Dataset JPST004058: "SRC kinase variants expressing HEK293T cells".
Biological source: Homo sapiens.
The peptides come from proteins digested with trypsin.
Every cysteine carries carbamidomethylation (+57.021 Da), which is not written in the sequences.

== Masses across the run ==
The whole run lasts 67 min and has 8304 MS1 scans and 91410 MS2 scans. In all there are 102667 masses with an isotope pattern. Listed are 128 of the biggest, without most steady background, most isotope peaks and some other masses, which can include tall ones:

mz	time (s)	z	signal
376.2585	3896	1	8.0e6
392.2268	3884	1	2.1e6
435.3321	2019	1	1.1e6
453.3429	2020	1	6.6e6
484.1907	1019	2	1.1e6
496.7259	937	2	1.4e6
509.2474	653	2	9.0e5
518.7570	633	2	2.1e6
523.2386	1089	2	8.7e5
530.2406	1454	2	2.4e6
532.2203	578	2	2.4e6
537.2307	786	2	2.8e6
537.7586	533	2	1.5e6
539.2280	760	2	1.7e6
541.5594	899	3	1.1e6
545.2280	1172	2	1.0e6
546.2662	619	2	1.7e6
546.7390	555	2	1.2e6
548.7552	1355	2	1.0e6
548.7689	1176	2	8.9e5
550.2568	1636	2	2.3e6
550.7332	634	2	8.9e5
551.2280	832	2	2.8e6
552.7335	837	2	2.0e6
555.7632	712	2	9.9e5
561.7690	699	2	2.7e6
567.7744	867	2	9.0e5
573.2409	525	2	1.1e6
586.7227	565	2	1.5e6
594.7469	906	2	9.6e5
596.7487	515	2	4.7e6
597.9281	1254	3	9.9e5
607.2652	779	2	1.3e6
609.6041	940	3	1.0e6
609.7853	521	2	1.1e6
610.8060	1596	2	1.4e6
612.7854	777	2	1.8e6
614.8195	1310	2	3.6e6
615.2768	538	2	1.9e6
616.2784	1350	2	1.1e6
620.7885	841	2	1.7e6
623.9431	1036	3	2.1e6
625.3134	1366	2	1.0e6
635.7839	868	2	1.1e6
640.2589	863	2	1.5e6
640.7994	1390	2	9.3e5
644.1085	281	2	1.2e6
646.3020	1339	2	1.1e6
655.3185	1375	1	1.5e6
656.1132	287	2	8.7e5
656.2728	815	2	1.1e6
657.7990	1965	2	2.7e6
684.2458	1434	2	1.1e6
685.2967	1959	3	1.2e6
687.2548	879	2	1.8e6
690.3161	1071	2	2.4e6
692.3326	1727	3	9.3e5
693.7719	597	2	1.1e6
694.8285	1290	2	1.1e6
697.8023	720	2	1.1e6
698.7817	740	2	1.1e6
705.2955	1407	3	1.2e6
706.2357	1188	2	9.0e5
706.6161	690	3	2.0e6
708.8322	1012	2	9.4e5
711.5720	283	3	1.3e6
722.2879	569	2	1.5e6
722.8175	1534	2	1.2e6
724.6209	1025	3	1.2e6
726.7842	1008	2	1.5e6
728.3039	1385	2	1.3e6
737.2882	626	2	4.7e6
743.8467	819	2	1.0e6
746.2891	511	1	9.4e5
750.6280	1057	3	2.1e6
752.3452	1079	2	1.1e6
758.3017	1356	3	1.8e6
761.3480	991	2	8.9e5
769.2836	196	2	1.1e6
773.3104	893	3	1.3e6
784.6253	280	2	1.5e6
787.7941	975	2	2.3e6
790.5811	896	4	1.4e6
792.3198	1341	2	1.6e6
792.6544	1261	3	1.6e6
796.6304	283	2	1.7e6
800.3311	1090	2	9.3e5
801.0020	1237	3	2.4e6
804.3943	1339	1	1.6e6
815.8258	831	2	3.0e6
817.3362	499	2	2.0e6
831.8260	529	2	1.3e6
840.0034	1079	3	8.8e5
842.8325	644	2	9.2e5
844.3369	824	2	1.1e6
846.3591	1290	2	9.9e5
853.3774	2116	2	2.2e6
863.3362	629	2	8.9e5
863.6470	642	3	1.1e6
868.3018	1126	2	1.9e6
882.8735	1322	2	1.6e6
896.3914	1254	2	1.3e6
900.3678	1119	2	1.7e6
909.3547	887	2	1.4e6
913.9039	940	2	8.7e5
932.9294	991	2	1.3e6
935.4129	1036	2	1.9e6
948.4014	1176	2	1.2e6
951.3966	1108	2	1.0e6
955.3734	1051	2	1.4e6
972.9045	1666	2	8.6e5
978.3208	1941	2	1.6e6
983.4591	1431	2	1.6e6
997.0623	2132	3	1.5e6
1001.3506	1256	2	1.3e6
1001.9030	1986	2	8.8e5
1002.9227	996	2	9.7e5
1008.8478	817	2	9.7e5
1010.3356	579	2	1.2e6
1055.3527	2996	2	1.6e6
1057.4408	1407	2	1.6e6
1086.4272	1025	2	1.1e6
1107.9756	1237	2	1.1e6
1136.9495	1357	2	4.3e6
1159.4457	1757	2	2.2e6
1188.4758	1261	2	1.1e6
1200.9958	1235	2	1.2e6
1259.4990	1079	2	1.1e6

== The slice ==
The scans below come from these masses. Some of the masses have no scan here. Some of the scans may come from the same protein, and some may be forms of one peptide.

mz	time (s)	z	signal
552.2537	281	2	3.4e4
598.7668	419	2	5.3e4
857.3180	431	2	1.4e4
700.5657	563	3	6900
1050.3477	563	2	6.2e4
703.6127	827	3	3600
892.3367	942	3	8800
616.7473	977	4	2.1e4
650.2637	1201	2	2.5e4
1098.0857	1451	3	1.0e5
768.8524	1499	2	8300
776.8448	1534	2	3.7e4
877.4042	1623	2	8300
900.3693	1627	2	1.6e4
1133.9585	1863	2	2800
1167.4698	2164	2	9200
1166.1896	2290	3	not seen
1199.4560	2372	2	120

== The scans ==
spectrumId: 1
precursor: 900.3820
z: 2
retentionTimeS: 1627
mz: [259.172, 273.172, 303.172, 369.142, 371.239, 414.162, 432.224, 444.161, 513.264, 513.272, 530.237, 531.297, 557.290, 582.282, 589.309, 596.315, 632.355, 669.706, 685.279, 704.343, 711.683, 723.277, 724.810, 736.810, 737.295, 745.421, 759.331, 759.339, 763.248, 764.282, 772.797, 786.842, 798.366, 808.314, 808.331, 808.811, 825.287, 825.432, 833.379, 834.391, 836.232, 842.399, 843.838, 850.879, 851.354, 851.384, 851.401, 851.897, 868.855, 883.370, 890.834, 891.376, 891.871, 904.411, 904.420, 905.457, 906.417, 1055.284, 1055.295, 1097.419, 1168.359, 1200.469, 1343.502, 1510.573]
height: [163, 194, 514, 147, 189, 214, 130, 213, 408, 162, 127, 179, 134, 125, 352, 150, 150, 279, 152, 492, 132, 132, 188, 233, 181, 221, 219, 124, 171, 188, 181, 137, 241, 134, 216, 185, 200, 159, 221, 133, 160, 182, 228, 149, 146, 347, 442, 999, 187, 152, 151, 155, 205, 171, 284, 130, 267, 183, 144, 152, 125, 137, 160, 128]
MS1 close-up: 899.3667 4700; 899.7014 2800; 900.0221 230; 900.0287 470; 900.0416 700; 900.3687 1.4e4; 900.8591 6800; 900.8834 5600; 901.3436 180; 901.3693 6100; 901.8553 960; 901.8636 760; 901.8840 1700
Best candidate: LAAQESS[Phospho]EAEDMSVPR
P(correct): 0.80
Other candidates: LAAQES[Phospho]SEAEDMSVPR - 0.20
The peaks do not settle the modification site.
Fragment annotation, taking the likeliest candidate:
371.24  y3
589.31  y5
704.34  y6
833.38  y7
904.42  y8
1200.47  y10
772.80  y13^2
808.31  y14^2
843.84  y15^2
513.26  b5
764.28  y13-17^2
759.33  y14-98^2
582.28  b6-18
798.37  b8-98
1510.57  b14-18
851.38  p-98^2
891.38  p-18^2
891.87  p-17^2
808.81  y14^2 iso1

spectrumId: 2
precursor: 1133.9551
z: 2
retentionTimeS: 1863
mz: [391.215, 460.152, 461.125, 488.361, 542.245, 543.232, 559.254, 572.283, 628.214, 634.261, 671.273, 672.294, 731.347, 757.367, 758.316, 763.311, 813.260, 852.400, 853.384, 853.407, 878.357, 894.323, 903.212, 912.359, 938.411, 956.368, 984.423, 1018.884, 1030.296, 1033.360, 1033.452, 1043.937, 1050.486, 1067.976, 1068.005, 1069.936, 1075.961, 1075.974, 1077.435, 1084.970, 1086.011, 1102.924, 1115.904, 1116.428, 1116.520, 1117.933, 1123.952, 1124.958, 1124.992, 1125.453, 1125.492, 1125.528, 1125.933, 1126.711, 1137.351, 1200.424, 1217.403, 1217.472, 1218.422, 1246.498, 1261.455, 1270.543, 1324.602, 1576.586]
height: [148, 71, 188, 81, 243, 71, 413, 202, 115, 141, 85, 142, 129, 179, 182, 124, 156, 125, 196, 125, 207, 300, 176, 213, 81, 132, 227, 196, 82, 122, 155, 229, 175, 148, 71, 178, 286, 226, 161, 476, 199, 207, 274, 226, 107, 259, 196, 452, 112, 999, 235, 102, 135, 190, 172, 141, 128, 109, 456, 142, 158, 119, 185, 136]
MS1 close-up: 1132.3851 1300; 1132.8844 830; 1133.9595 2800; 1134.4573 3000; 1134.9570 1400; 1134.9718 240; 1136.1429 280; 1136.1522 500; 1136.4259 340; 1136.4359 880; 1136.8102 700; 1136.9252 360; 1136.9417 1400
Best candidate: QPFADQSLYTADS[Phospho]ENEEDK
P(correct): 0.65
Other candidates: QPFADQSLYT[Phospho]ADSENEEDK - 0.20
The peaks do not settle the modification site.
Fragment annotation, taking the likeliest candidate:
634.26  y5
763.31  y6
1217.40  y10
912.36  y15^2
1069.94  y18^2
559.25  b5
1050.49  b9
1033.45  b9-17
1084.97  p-98^2
1124.96  p-18^2
1125.45  p-17^2

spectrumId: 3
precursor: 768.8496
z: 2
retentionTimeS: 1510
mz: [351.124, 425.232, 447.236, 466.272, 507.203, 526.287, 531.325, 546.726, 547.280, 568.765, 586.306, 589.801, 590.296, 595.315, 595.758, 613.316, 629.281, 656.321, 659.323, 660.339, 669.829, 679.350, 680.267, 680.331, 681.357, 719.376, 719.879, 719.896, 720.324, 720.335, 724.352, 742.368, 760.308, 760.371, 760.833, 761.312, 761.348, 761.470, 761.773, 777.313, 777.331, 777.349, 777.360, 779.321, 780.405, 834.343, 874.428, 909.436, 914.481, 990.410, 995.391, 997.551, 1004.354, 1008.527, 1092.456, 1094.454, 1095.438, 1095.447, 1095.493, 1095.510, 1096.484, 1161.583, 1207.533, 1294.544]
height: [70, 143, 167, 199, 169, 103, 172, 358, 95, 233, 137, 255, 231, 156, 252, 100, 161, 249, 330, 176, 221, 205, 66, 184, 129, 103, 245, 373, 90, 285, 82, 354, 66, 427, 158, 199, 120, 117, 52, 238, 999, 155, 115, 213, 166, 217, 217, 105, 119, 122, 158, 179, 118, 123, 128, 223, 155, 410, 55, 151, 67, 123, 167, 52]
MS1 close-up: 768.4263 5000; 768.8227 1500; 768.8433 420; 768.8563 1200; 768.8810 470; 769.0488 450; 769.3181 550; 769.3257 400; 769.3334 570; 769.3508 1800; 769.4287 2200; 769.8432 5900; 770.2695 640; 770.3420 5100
Best candidate: LESLSETPGPSS[Phospho]PR
P(correct): 0.70
Other candidates: LESLSETPGPS[Phospho]SPR - 0.25
The peaks do not settle the modification site.
Fragment annotation, taking the likeliest candidate:
680.27  y6
777.33  y7
1094.45  y10
1207.53  y11
1294.54  y12
659.32  b6
760.37  b7
679.35  y7-98
760.31  y7-17
780.41  y8-98
909.44  y9-98
990.41  y9-17
595.76  y11-17^2
425.23  b4-18
742.37  b7-18

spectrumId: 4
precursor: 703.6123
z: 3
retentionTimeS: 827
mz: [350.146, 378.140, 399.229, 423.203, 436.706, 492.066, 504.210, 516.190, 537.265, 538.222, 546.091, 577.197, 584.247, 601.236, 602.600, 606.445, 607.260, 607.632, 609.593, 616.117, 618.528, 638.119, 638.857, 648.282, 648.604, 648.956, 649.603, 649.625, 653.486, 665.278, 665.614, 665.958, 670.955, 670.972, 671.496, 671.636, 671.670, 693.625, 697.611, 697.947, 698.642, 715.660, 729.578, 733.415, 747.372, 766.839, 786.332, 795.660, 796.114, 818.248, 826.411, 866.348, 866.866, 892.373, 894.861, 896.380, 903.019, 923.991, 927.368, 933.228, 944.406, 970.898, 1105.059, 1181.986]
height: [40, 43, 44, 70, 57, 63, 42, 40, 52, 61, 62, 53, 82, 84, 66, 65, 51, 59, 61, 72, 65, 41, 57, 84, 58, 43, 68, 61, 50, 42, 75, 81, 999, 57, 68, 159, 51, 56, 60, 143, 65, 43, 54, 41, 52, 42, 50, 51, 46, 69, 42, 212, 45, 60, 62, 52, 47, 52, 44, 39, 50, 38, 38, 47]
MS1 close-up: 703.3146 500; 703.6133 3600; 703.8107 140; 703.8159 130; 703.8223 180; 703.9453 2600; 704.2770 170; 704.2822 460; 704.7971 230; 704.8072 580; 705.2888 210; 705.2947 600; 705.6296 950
Best candidate: S[Phospho]PISSGSGGSHMSGTSSSSGM[Oxidation]K
P(correct): 0.45
Other candidates: S[Phospho]PISSGSGGSHM[Oxidation]SGTSSSSGMK - 0.10
The peaks do not settle the modification site.
Fragment annotation, taking the likeliest candidate:
350.15  y7^2
944.41  y10
538.22  y11^2
866.35  y19^2
378.14  b3
927.37  y10-17
670.96  p-98^3
697.61  p-18^3
697.95  p-17^3

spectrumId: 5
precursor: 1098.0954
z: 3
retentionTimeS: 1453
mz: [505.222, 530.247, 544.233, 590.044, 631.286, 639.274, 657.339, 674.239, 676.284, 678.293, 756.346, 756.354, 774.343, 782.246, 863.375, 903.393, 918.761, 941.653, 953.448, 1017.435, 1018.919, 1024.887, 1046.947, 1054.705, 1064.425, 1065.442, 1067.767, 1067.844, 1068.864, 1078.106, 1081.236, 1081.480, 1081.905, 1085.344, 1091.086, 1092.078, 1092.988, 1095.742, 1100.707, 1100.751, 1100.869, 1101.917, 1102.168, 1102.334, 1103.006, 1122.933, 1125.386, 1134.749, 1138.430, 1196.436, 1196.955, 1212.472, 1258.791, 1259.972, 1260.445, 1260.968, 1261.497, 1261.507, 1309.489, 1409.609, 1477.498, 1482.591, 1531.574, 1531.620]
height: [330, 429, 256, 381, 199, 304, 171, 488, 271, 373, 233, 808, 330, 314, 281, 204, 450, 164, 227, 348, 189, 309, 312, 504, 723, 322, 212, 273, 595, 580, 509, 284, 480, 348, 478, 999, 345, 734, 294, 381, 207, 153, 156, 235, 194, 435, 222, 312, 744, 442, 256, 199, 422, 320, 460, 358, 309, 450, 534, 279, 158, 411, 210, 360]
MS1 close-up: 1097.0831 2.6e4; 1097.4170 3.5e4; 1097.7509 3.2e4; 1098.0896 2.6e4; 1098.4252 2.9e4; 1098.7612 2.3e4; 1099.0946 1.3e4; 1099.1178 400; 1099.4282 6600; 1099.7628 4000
Best candidate: TEDESLVENNDNIDETEGS[Phospho]EEDDKENDK
P(correct): 0.55
Other candidates: TEDESLVENNDNIDET[Phospho]EGSEEDDKENDK - 0.35
The peaks do not settle the modification site.
Fragment annotation, taking the likeliest candidate:
505.22  y4
863.38  y7
1138.43  y19^2
1259.97  y21^2
1309.49  y22^2
1531.57  y26^2
774.34  b7
903.39  b8
1017.44  b9
1482.59  y26-98^2
756.35  b7-18
1065.44  p-98^3
1092.08  p-18^3

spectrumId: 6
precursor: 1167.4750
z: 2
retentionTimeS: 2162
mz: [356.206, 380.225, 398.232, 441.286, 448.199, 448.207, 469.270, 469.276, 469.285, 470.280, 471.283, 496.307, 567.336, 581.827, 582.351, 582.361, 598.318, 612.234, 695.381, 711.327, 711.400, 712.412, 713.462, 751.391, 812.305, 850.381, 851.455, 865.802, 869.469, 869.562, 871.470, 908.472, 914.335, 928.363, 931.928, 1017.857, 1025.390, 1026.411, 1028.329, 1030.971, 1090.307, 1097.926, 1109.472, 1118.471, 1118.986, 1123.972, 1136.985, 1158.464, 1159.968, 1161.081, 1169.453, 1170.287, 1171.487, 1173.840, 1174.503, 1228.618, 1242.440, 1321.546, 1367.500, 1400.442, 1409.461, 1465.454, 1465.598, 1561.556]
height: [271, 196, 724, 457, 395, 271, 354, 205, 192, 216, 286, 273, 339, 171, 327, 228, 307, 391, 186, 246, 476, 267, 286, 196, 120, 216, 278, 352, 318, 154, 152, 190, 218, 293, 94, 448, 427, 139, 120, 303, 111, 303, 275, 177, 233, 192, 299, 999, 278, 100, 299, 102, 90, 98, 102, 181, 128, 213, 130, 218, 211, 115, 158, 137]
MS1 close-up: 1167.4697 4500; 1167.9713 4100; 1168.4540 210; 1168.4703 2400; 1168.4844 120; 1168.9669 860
Best candidate: NGILAIEGTGSDVDDDM[Oxidation]S[Phospho]GDEK
P(correct): 0.70
Other candidates: NGILAIEGTGS[Phospho]DVDDDM[Oxidation]SGDEK - 0.15
The peaks do not settle the modification site.
Fragment annotation, taking the likeliest candidate:
448.21  y4
1465.45  y13
1025.39  y19^2
469.28  b5
582.36  b6
711.40  b7
869.47  b9
1090.31  y9-17
1367.50  y13-98
380.23  b4-18
751.39  b8-17
851.46  b9-18
908.47  b10-18
1118.47  p-98^2
1158.46  p-18^2

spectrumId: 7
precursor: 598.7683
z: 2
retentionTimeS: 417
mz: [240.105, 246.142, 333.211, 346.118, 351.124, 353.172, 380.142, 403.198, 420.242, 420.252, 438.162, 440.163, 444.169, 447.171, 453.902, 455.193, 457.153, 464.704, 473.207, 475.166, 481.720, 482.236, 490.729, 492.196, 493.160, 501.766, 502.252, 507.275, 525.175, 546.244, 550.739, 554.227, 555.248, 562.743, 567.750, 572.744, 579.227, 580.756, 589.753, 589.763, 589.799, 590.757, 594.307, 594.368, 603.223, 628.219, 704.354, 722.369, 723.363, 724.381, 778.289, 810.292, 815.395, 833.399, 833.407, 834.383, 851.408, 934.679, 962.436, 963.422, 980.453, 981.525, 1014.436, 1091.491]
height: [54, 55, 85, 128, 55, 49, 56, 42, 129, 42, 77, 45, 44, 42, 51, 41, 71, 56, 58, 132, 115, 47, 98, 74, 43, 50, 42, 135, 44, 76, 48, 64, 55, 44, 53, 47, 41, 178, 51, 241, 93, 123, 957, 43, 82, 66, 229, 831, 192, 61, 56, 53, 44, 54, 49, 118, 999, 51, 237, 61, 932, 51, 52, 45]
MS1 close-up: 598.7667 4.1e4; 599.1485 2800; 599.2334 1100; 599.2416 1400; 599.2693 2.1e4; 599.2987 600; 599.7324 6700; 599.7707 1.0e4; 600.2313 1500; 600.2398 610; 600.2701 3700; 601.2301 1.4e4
Best candidate: SEEEQSSSSVK
P(correct): 0.99
Other candidates: none
Fragment annotation:
333.21  y3
420.24  y4
507.28  y5
594.31  y6
722.37  y7
851.41  y8
980.45  y9
490.73  y9^2
555.25  y10^2
346.12  b3
475.17  b4
603.22  b5
704.35  y7-18
353.17  y7-17^2
833.40  y8-18
834.38  y8-17
962.44  y9-18
963.42  y9-17
481.72  y9-18^2
1091.49  y10-18
546.24  y10-18^2
457.15  b4-18
447.17  a4
589.76  p-18^2

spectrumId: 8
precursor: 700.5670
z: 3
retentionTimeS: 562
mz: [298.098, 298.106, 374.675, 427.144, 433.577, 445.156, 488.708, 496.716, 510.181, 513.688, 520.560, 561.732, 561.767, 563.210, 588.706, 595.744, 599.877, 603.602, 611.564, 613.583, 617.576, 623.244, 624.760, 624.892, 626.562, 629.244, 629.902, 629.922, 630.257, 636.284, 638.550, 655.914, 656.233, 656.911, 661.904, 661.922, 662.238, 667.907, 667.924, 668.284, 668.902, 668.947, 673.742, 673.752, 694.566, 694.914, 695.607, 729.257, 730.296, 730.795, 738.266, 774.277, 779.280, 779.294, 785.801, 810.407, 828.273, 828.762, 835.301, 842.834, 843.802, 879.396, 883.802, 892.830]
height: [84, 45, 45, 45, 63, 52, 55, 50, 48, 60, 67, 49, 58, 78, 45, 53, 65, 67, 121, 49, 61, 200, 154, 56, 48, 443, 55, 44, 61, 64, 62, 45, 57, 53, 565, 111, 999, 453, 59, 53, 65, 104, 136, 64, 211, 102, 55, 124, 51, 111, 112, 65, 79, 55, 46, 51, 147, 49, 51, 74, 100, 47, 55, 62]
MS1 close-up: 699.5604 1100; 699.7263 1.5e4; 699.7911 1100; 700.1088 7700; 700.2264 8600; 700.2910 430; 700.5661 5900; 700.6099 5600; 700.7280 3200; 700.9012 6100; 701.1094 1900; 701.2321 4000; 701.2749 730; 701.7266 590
Best candidate: EGEET[Phospho]EGS[Phospho]EEDDKENDK
P(correct): 0.90
Other candidates: none
Fragment annotation:
374.68  y6^2
496.72  y8^2
828.27  y13^2
445.16  b4
595.74  y10-98^2
729.26  y12-17^2
779.28  y13-98^2
843.80  y14-98^2
883.80  y14-18^2
298.11  b3-18
427.14  b4-18
667.91  p-98^3
694.57  p-18^3

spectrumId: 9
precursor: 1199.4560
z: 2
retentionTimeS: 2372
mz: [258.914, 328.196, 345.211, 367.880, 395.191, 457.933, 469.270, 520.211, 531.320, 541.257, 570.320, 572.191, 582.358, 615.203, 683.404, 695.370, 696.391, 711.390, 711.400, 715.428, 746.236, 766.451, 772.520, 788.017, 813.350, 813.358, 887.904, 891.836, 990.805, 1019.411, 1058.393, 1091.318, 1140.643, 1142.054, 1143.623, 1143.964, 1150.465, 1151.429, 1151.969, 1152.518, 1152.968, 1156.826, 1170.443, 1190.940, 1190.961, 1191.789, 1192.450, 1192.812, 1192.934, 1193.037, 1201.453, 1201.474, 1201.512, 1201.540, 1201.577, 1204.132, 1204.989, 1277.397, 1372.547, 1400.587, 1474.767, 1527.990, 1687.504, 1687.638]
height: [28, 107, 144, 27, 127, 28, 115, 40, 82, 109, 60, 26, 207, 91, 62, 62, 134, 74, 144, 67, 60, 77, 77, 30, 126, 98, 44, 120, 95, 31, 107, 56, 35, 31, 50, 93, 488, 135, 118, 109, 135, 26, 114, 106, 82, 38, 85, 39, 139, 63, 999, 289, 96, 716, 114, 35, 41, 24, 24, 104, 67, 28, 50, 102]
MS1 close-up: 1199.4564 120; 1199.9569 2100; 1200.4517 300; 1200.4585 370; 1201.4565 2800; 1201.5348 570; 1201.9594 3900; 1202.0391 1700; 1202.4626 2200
Best candidate: NGILAIEGTGS[Phospho]DVDDDMS[Phospho]GDEK
P(correct): 0.60
Other candidates: NGILAIEGT[Phospho]GSDVDDDMS[Phospho]GDEK - 0.30
The peaks do not settle the modification site.
Fragment annotation, taking the likeliest candidate:
615.20  y5
746.24  y6
1091.32  y9
1687.50  y15
469.27  b5
582.36  b6
711.40  b7
683.40  a7
1150.47  p-98^2
1190.94  p-17^2

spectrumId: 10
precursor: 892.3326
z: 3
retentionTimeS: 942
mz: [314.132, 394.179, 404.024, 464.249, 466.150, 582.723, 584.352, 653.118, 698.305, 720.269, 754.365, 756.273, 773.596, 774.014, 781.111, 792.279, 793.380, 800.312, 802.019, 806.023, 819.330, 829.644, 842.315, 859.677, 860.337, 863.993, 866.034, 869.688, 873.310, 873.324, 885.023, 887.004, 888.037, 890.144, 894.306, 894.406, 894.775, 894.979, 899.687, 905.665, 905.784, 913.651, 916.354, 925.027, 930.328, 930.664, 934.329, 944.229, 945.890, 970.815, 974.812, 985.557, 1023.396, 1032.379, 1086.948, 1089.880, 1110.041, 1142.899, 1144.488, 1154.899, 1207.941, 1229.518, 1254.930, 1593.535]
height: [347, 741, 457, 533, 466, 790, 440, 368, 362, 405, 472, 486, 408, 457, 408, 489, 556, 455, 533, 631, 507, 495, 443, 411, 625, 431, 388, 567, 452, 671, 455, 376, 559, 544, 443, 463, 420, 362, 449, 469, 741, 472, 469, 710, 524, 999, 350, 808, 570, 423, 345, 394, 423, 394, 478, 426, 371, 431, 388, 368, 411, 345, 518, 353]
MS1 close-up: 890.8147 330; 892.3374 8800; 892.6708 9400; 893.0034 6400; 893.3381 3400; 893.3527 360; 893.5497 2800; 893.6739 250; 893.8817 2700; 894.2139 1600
Best candidate: RPSTAVDEEDEDS[Phospho]PSECHT[Phospho]PEK
P(correct): 0.40
Other candidates: RPSTAVDEEDEDS[Phospho]PS[Phospho]ECHTPEK - 0.15
The peaks do not settle the modification site.
Fragment annotation, taking the likeliest candidate:
582.72  y9^2
974.81  y15^2
1229.52  b11
756.27  b13^2
1142.90  b19-18^2
859.68  p-98^3

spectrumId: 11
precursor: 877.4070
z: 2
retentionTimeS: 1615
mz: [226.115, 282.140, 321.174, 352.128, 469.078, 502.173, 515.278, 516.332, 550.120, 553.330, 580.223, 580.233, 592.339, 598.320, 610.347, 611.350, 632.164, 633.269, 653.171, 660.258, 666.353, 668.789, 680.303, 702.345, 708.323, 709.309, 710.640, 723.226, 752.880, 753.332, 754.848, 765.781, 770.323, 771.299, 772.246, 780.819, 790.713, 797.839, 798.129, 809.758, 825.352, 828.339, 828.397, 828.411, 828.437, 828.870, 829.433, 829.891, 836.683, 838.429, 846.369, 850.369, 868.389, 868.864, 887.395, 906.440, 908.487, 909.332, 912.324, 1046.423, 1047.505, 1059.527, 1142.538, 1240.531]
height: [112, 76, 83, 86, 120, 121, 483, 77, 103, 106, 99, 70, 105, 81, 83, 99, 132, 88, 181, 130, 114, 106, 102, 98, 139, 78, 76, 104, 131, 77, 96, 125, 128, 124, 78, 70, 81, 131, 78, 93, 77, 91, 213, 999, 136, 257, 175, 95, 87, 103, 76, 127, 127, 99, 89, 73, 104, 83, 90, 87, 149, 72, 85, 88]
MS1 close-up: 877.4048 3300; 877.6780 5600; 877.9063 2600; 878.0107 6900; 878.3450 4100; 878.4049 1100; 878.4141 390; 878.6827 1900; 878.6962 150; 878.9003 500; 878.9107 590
Best candidate: LAS[Phospho]PMKPVPGT[Phospho]PPSSK
P(correct): 0.98
Other candidates: none
Fragment annotation:
321.17  y3
515.28  y5
753.33  y7
850.37  y8
352.13  b3
580.22  b5
708.32  b6
668.79  b12^2
598.32  y6-98
610.35  b6-98
887.40  b8-17
828.41  p-98^2
868.39  p-18^2

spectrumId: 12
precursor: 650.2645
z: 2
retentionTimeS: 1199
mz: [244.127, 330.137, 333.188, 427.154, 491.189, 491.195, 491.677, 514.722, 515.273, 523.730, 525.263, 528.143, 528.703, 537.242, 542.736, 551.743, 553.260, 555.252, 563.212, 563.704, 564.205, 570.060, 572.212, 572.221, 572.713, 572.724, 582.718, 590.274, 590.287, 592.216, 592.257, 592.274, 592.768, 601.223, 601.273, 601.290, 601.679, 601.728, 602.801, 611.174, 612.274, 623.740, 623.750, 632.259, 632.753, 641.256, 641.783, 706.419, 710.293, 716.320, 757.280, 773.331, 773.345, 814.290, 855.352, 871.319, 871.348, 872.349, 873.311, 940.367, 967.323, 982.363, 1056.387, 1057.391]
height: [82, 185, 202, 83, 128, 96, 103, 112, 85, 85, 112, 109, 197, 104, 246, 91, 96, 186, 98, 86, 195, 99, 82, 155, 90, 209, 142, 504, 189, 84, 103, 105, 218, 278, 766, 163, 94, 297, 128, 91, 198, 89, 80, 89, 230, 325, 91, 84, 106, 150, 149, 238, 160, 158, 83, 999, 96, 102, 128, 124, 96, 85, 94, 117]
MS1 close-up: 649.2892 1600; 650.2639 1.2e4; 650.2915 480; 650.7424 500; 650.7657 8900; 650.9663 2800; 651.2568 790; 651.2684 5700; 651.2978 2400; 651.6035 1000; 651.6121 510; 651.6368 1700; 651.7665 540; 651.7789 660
Best candidate: VGSGQGGS[Phospho]PCWK
P(correct): 0.99
Other candidates: none
Fragment annotation:
333.19  y2
590.27  y4
757.28  y5
814.29  y6
871.32  y7
1056.39  y9
528.70  y9^2
572.22  y10^2
244.13  b3
967.32  b10
716.32  y6-98
773.35  y7-98
427.15  y7-18^2
982.36  y8-17
491.19  y8-18^2
491.68  y8-17^2
563.21  y10-18^2
563.70  y10-17^2
551.74  y11-98^2
592.22  y11-17^2
612.27  b8-98
601.27  p-98^2
641.26  p-18^2
330.14  int(GSGQ)
572.72  y10^2 iso1
1057.39  y9 iso1

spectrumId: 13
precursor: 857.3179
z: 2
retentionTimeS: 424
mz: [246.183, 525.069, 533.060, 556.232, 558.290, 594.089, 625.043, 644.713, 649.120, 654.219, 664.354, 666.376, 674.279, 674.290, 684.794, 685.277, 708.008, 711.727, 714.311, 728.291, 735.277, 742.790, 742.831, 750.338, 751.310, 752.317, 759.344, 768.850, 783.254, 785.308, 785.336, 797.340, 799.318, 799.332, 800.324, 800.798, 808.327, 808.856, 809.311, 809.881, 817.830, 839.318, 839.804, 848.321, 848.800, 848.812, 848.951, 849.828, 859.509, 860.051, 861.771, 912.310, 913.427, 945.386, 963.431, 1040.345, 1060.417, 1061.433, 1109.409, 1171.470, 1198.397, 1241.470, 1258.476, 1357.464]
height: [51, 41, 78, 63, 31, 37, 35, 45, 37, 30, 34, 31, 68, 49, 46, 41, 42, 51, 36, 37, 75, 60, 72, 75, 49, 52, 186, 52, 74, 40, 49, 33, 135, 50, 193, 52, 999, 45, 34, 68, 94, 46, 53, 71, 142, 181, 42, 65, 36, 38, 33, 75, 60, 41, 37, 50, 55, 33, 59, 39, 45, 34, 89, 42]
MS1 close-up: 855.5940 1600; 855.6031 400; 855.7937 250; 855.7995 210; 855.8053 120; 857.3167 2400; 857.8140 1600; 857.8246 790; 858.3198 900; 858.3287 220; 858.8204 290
Best candidate: NDKS[Phospho]EEEQSSSS[Phospho]VK
P(correct): 0.40
Other candidates: NDKS[Phospho]EEEQSS[Phospho]SSVK - 0.20; NDKS[Phospho]EEEQSSS[Phospho]SVK - 0.20; NDKS[Phospho]EEEQS[Phospho]SSSVK - 0.15
The peaks do not settle the modification site.
Fragment annotation, taking the likeliest candidate:
246.18  y2
674.28  y6
1060.42  y9
742.79  y12^2
654.22  b5
783.25  b6
912.31  b7
1040.35  b8
785.31  y7-17
1171.47  y10-18
1258.48  y11-98
751.31  y13-98^2
556.23  b5-98
685.28  b6-98
735.28  b13-98^2
808.33  p-98^2
848.32  p-18^2
848.80  p-17^2

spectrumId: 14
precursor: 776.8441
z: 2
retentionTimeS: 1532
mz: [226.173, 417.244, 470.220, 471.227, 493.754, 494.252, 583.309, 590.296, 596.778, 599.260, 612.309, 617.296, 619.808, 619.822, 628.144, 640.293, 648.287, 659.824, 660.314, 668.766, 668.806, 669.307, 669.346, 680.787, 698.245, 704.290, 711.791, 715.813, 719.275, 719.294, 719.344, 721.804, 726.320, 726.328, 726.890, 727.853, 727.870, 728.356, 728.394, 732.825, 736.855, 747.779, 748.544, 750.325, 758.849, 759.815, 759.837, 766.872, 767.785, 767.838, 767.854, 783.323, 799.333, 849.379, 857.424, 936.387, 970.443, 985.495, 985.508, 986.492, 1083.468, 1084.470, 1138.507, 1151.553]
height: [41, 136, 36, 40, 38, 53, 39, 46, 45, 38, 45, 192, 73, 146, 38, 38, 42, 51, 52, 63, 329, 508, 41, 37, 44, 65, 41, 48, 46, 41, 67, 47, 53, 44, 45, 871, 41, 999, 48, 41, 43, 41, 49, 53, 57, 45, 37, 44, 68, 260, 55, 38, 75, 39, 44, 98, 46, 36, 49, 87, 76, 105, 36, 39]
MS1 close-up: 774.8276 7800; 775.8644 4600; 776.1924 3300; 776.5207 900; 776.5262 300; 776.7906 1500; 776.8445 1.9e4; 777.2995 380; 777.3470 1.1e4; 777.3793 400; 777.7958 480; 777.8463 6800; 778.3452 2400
Best candidate: TDGPVFHS[Phospho]NTLER
P(correct): 0.80
Other candidates: TDGPVFHSNT[Phospho]LER - 0.20
The peaks do not settle the modification site.
Fragment annotation, taking the likeliest candidate:
417.24  y3
799.33  y6
936.39  y7
1083.47  y8
640.29  y10^2
668.81  y11^2
726.32  y12^2
470.22  b5
617.30  b6
985.50  y8-98
619.82  y11-98^2
1151.55  b11-98
680.79  b12-18^2
727.85  p-98^2
767.84  p-18^2
669.31  y11^2 iso1
728.36  p-98^2 iso1

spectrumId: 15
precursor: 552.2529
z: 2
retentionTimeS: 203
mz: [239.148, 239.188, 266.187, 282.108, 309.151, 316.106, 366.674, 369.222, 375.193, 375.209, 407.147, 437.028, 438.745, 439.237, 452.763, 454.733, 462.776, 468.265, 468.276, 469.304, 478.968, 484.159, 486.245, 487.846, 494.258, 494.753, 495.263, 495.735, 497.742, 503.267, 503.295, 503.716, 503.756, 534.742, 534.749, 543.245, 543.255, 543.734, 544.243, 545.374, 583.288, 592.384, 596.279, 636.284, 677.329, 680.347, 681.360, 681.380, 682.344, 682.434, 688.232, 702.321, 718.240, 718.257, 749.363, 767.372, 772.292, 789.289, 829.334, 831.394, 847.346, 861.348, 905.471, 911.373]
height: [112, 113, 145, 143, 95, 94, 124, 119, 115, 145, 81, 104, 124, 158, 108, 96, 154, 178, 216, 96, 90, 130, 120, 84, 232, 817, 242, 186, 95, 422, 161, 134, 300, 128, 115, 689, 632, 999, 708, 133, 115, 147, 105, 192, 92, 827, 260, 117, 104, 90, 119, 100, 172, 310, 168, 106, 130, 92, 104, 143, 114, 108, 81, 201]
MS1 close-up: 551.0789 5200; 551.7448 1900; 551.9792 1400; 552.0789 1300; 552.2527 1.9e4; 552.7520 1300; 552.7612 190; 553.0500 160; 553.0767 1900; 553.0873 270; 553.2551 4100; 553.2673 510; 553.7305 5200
Best candidate: QKS[Phospho]PDGVHR
P(correct): 0.99
Other candidates: none
Fragment annotation:
468.27  y4
583.29  y5
680.35  y6
847.35  y7
749.36  y7-98
829.33  y7-18
375.19  y7-98^2
439.24  y8-98^2
239.15  b2-18
911.37  b8-18
503.27  p-98^2
543.25  p-18^2
543.73  p-17^2

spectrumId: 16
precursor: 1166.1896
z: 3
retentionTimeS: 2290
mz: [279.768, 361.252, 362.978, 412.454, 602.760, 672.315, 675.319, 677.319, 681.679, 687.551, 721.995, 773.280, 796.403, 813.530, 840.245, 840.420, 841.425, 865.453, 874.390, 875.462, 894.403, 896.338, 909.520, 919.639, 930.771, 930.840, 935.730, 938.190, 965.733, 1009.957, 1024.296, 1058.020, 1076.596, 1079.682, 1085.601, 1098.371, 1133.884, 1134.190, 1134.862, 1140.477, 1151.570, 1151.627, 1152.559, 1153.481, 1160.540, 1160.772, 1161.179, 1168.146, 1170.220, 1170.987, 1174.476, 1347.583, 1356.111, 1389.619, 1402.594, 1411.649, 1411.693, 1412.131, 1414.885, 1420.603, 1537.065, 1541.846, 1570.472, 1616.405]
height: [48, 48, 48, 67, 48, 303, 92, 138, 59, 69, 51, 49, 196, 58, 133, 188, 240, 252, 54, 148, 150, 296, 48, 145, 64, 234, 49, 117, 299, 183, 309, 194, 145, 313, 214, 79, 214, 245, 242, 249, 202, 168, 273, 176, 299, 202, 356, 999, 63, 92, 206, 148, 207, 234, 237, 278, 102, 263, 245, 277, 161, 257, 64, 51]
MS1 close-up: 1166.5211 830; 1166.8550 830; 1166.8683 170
Best candidate: KGEEVEPAPIVDSGTVSDQDSCLQS[Phospho]LPDCGVK
P(correct): 0.45
Other candidates: none
Fragment annotation:
675.32  y6
1174.48  y21^2
672.32  b6
840.42  b8
1411.65  b26^2
1356.11  y25-17^2
796.40  b16-17^2
1402.59  b26-18^2
1160.54  p-17^3

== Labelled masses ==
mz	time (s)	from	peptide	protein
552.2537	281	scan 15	QKS[Phospho]PDGVHR	KMT2B
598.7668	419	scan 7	SEEEQSSSSVK	HNRNPC
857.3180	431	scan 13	NDKS[Phospho]EEEQSSSS[Phospho]VK (site uncertain)	HNRNPC
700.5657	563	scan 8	EGEET[Phospho]EGS[Phospho]EEDDKENDK	NASP
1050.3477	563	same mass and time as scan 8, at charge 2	EGEET[Phospho]EGS[Phospho]EEDDKENDK	NASP
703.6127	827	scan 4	S[Phospho]PISSGSGGSHMSGTSSSSGM[Oxidation]K (only a guess)	MED1, if the peptide is right
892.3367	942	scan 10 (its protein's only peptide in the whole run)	RPSTAVDEEDEDS[Phospho]PSECHT[Phospho]PEK (only a guess)	AREL1, if the peptide is right (rests on one peptide)
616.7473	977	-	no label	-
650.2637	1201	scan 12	VGSGQGGS[Phospho]PCWK	KMT2B
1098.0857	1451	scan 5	TEDESLVENNDNIDETEGS[Phospho]EEDDKENDK (site uncertain)	a variant or close relative of NASP
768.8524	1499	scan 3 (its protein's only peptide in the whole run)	LESLSETPGPSS[Phospho]PR (site uncertain)	ARHGEF5 (rests on one peptide)
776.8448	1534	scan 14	TDGPVFHS[Phospho]NTLER (site uncertain)	AMOT
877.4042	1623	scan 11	LAS[Phospho]PMKPVPGT[Phospho]PPSSK	MED1
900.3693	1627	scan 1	LAAQESS[Phospho]EAEDMSVPR (site uncertain)	WASHC2C
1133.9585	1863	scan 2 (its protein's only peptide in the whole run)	QPFADQSLYTADS[Phospho]ENEEDK (site uncertain)	KDM7A (rests on one peptide)
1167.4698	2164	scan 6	NGILAIEGTGSDVDDDM[Oxidation]S[Phospho]GDEK (site uncertain)	USP9X
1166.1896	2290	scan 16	KGEEVEPAPIVDSGTVSDQDSCLQS[Phospho]LPDCGVK (only a guess)	AKAP13, if the peptide is right
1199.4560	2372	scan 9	NGILAIEGTGS[Phospho]DVDDDMS[Phospho]GDEK (site uncertain)	USP9X

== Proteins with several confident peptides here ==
- Scans 5 and 8: 2 peptides of Nuclear autoantigenic sperm protein (NASP, P49321) or of its close relatives.
- Scans 7 and 13: 2 peptides of Heterogeneous nuclear ribonucleoproteins C1/C2 (HNRNPC, P07910). These scans cover residues 230-243 of its 306 residues.
- Scans 12 and 15: 2 peptides of Histone-lysine N-methyltransferase 2B (KMT2B, Q9UMN6). These scans cover residues 344-355 and 1162-1170 of its 2715 residues.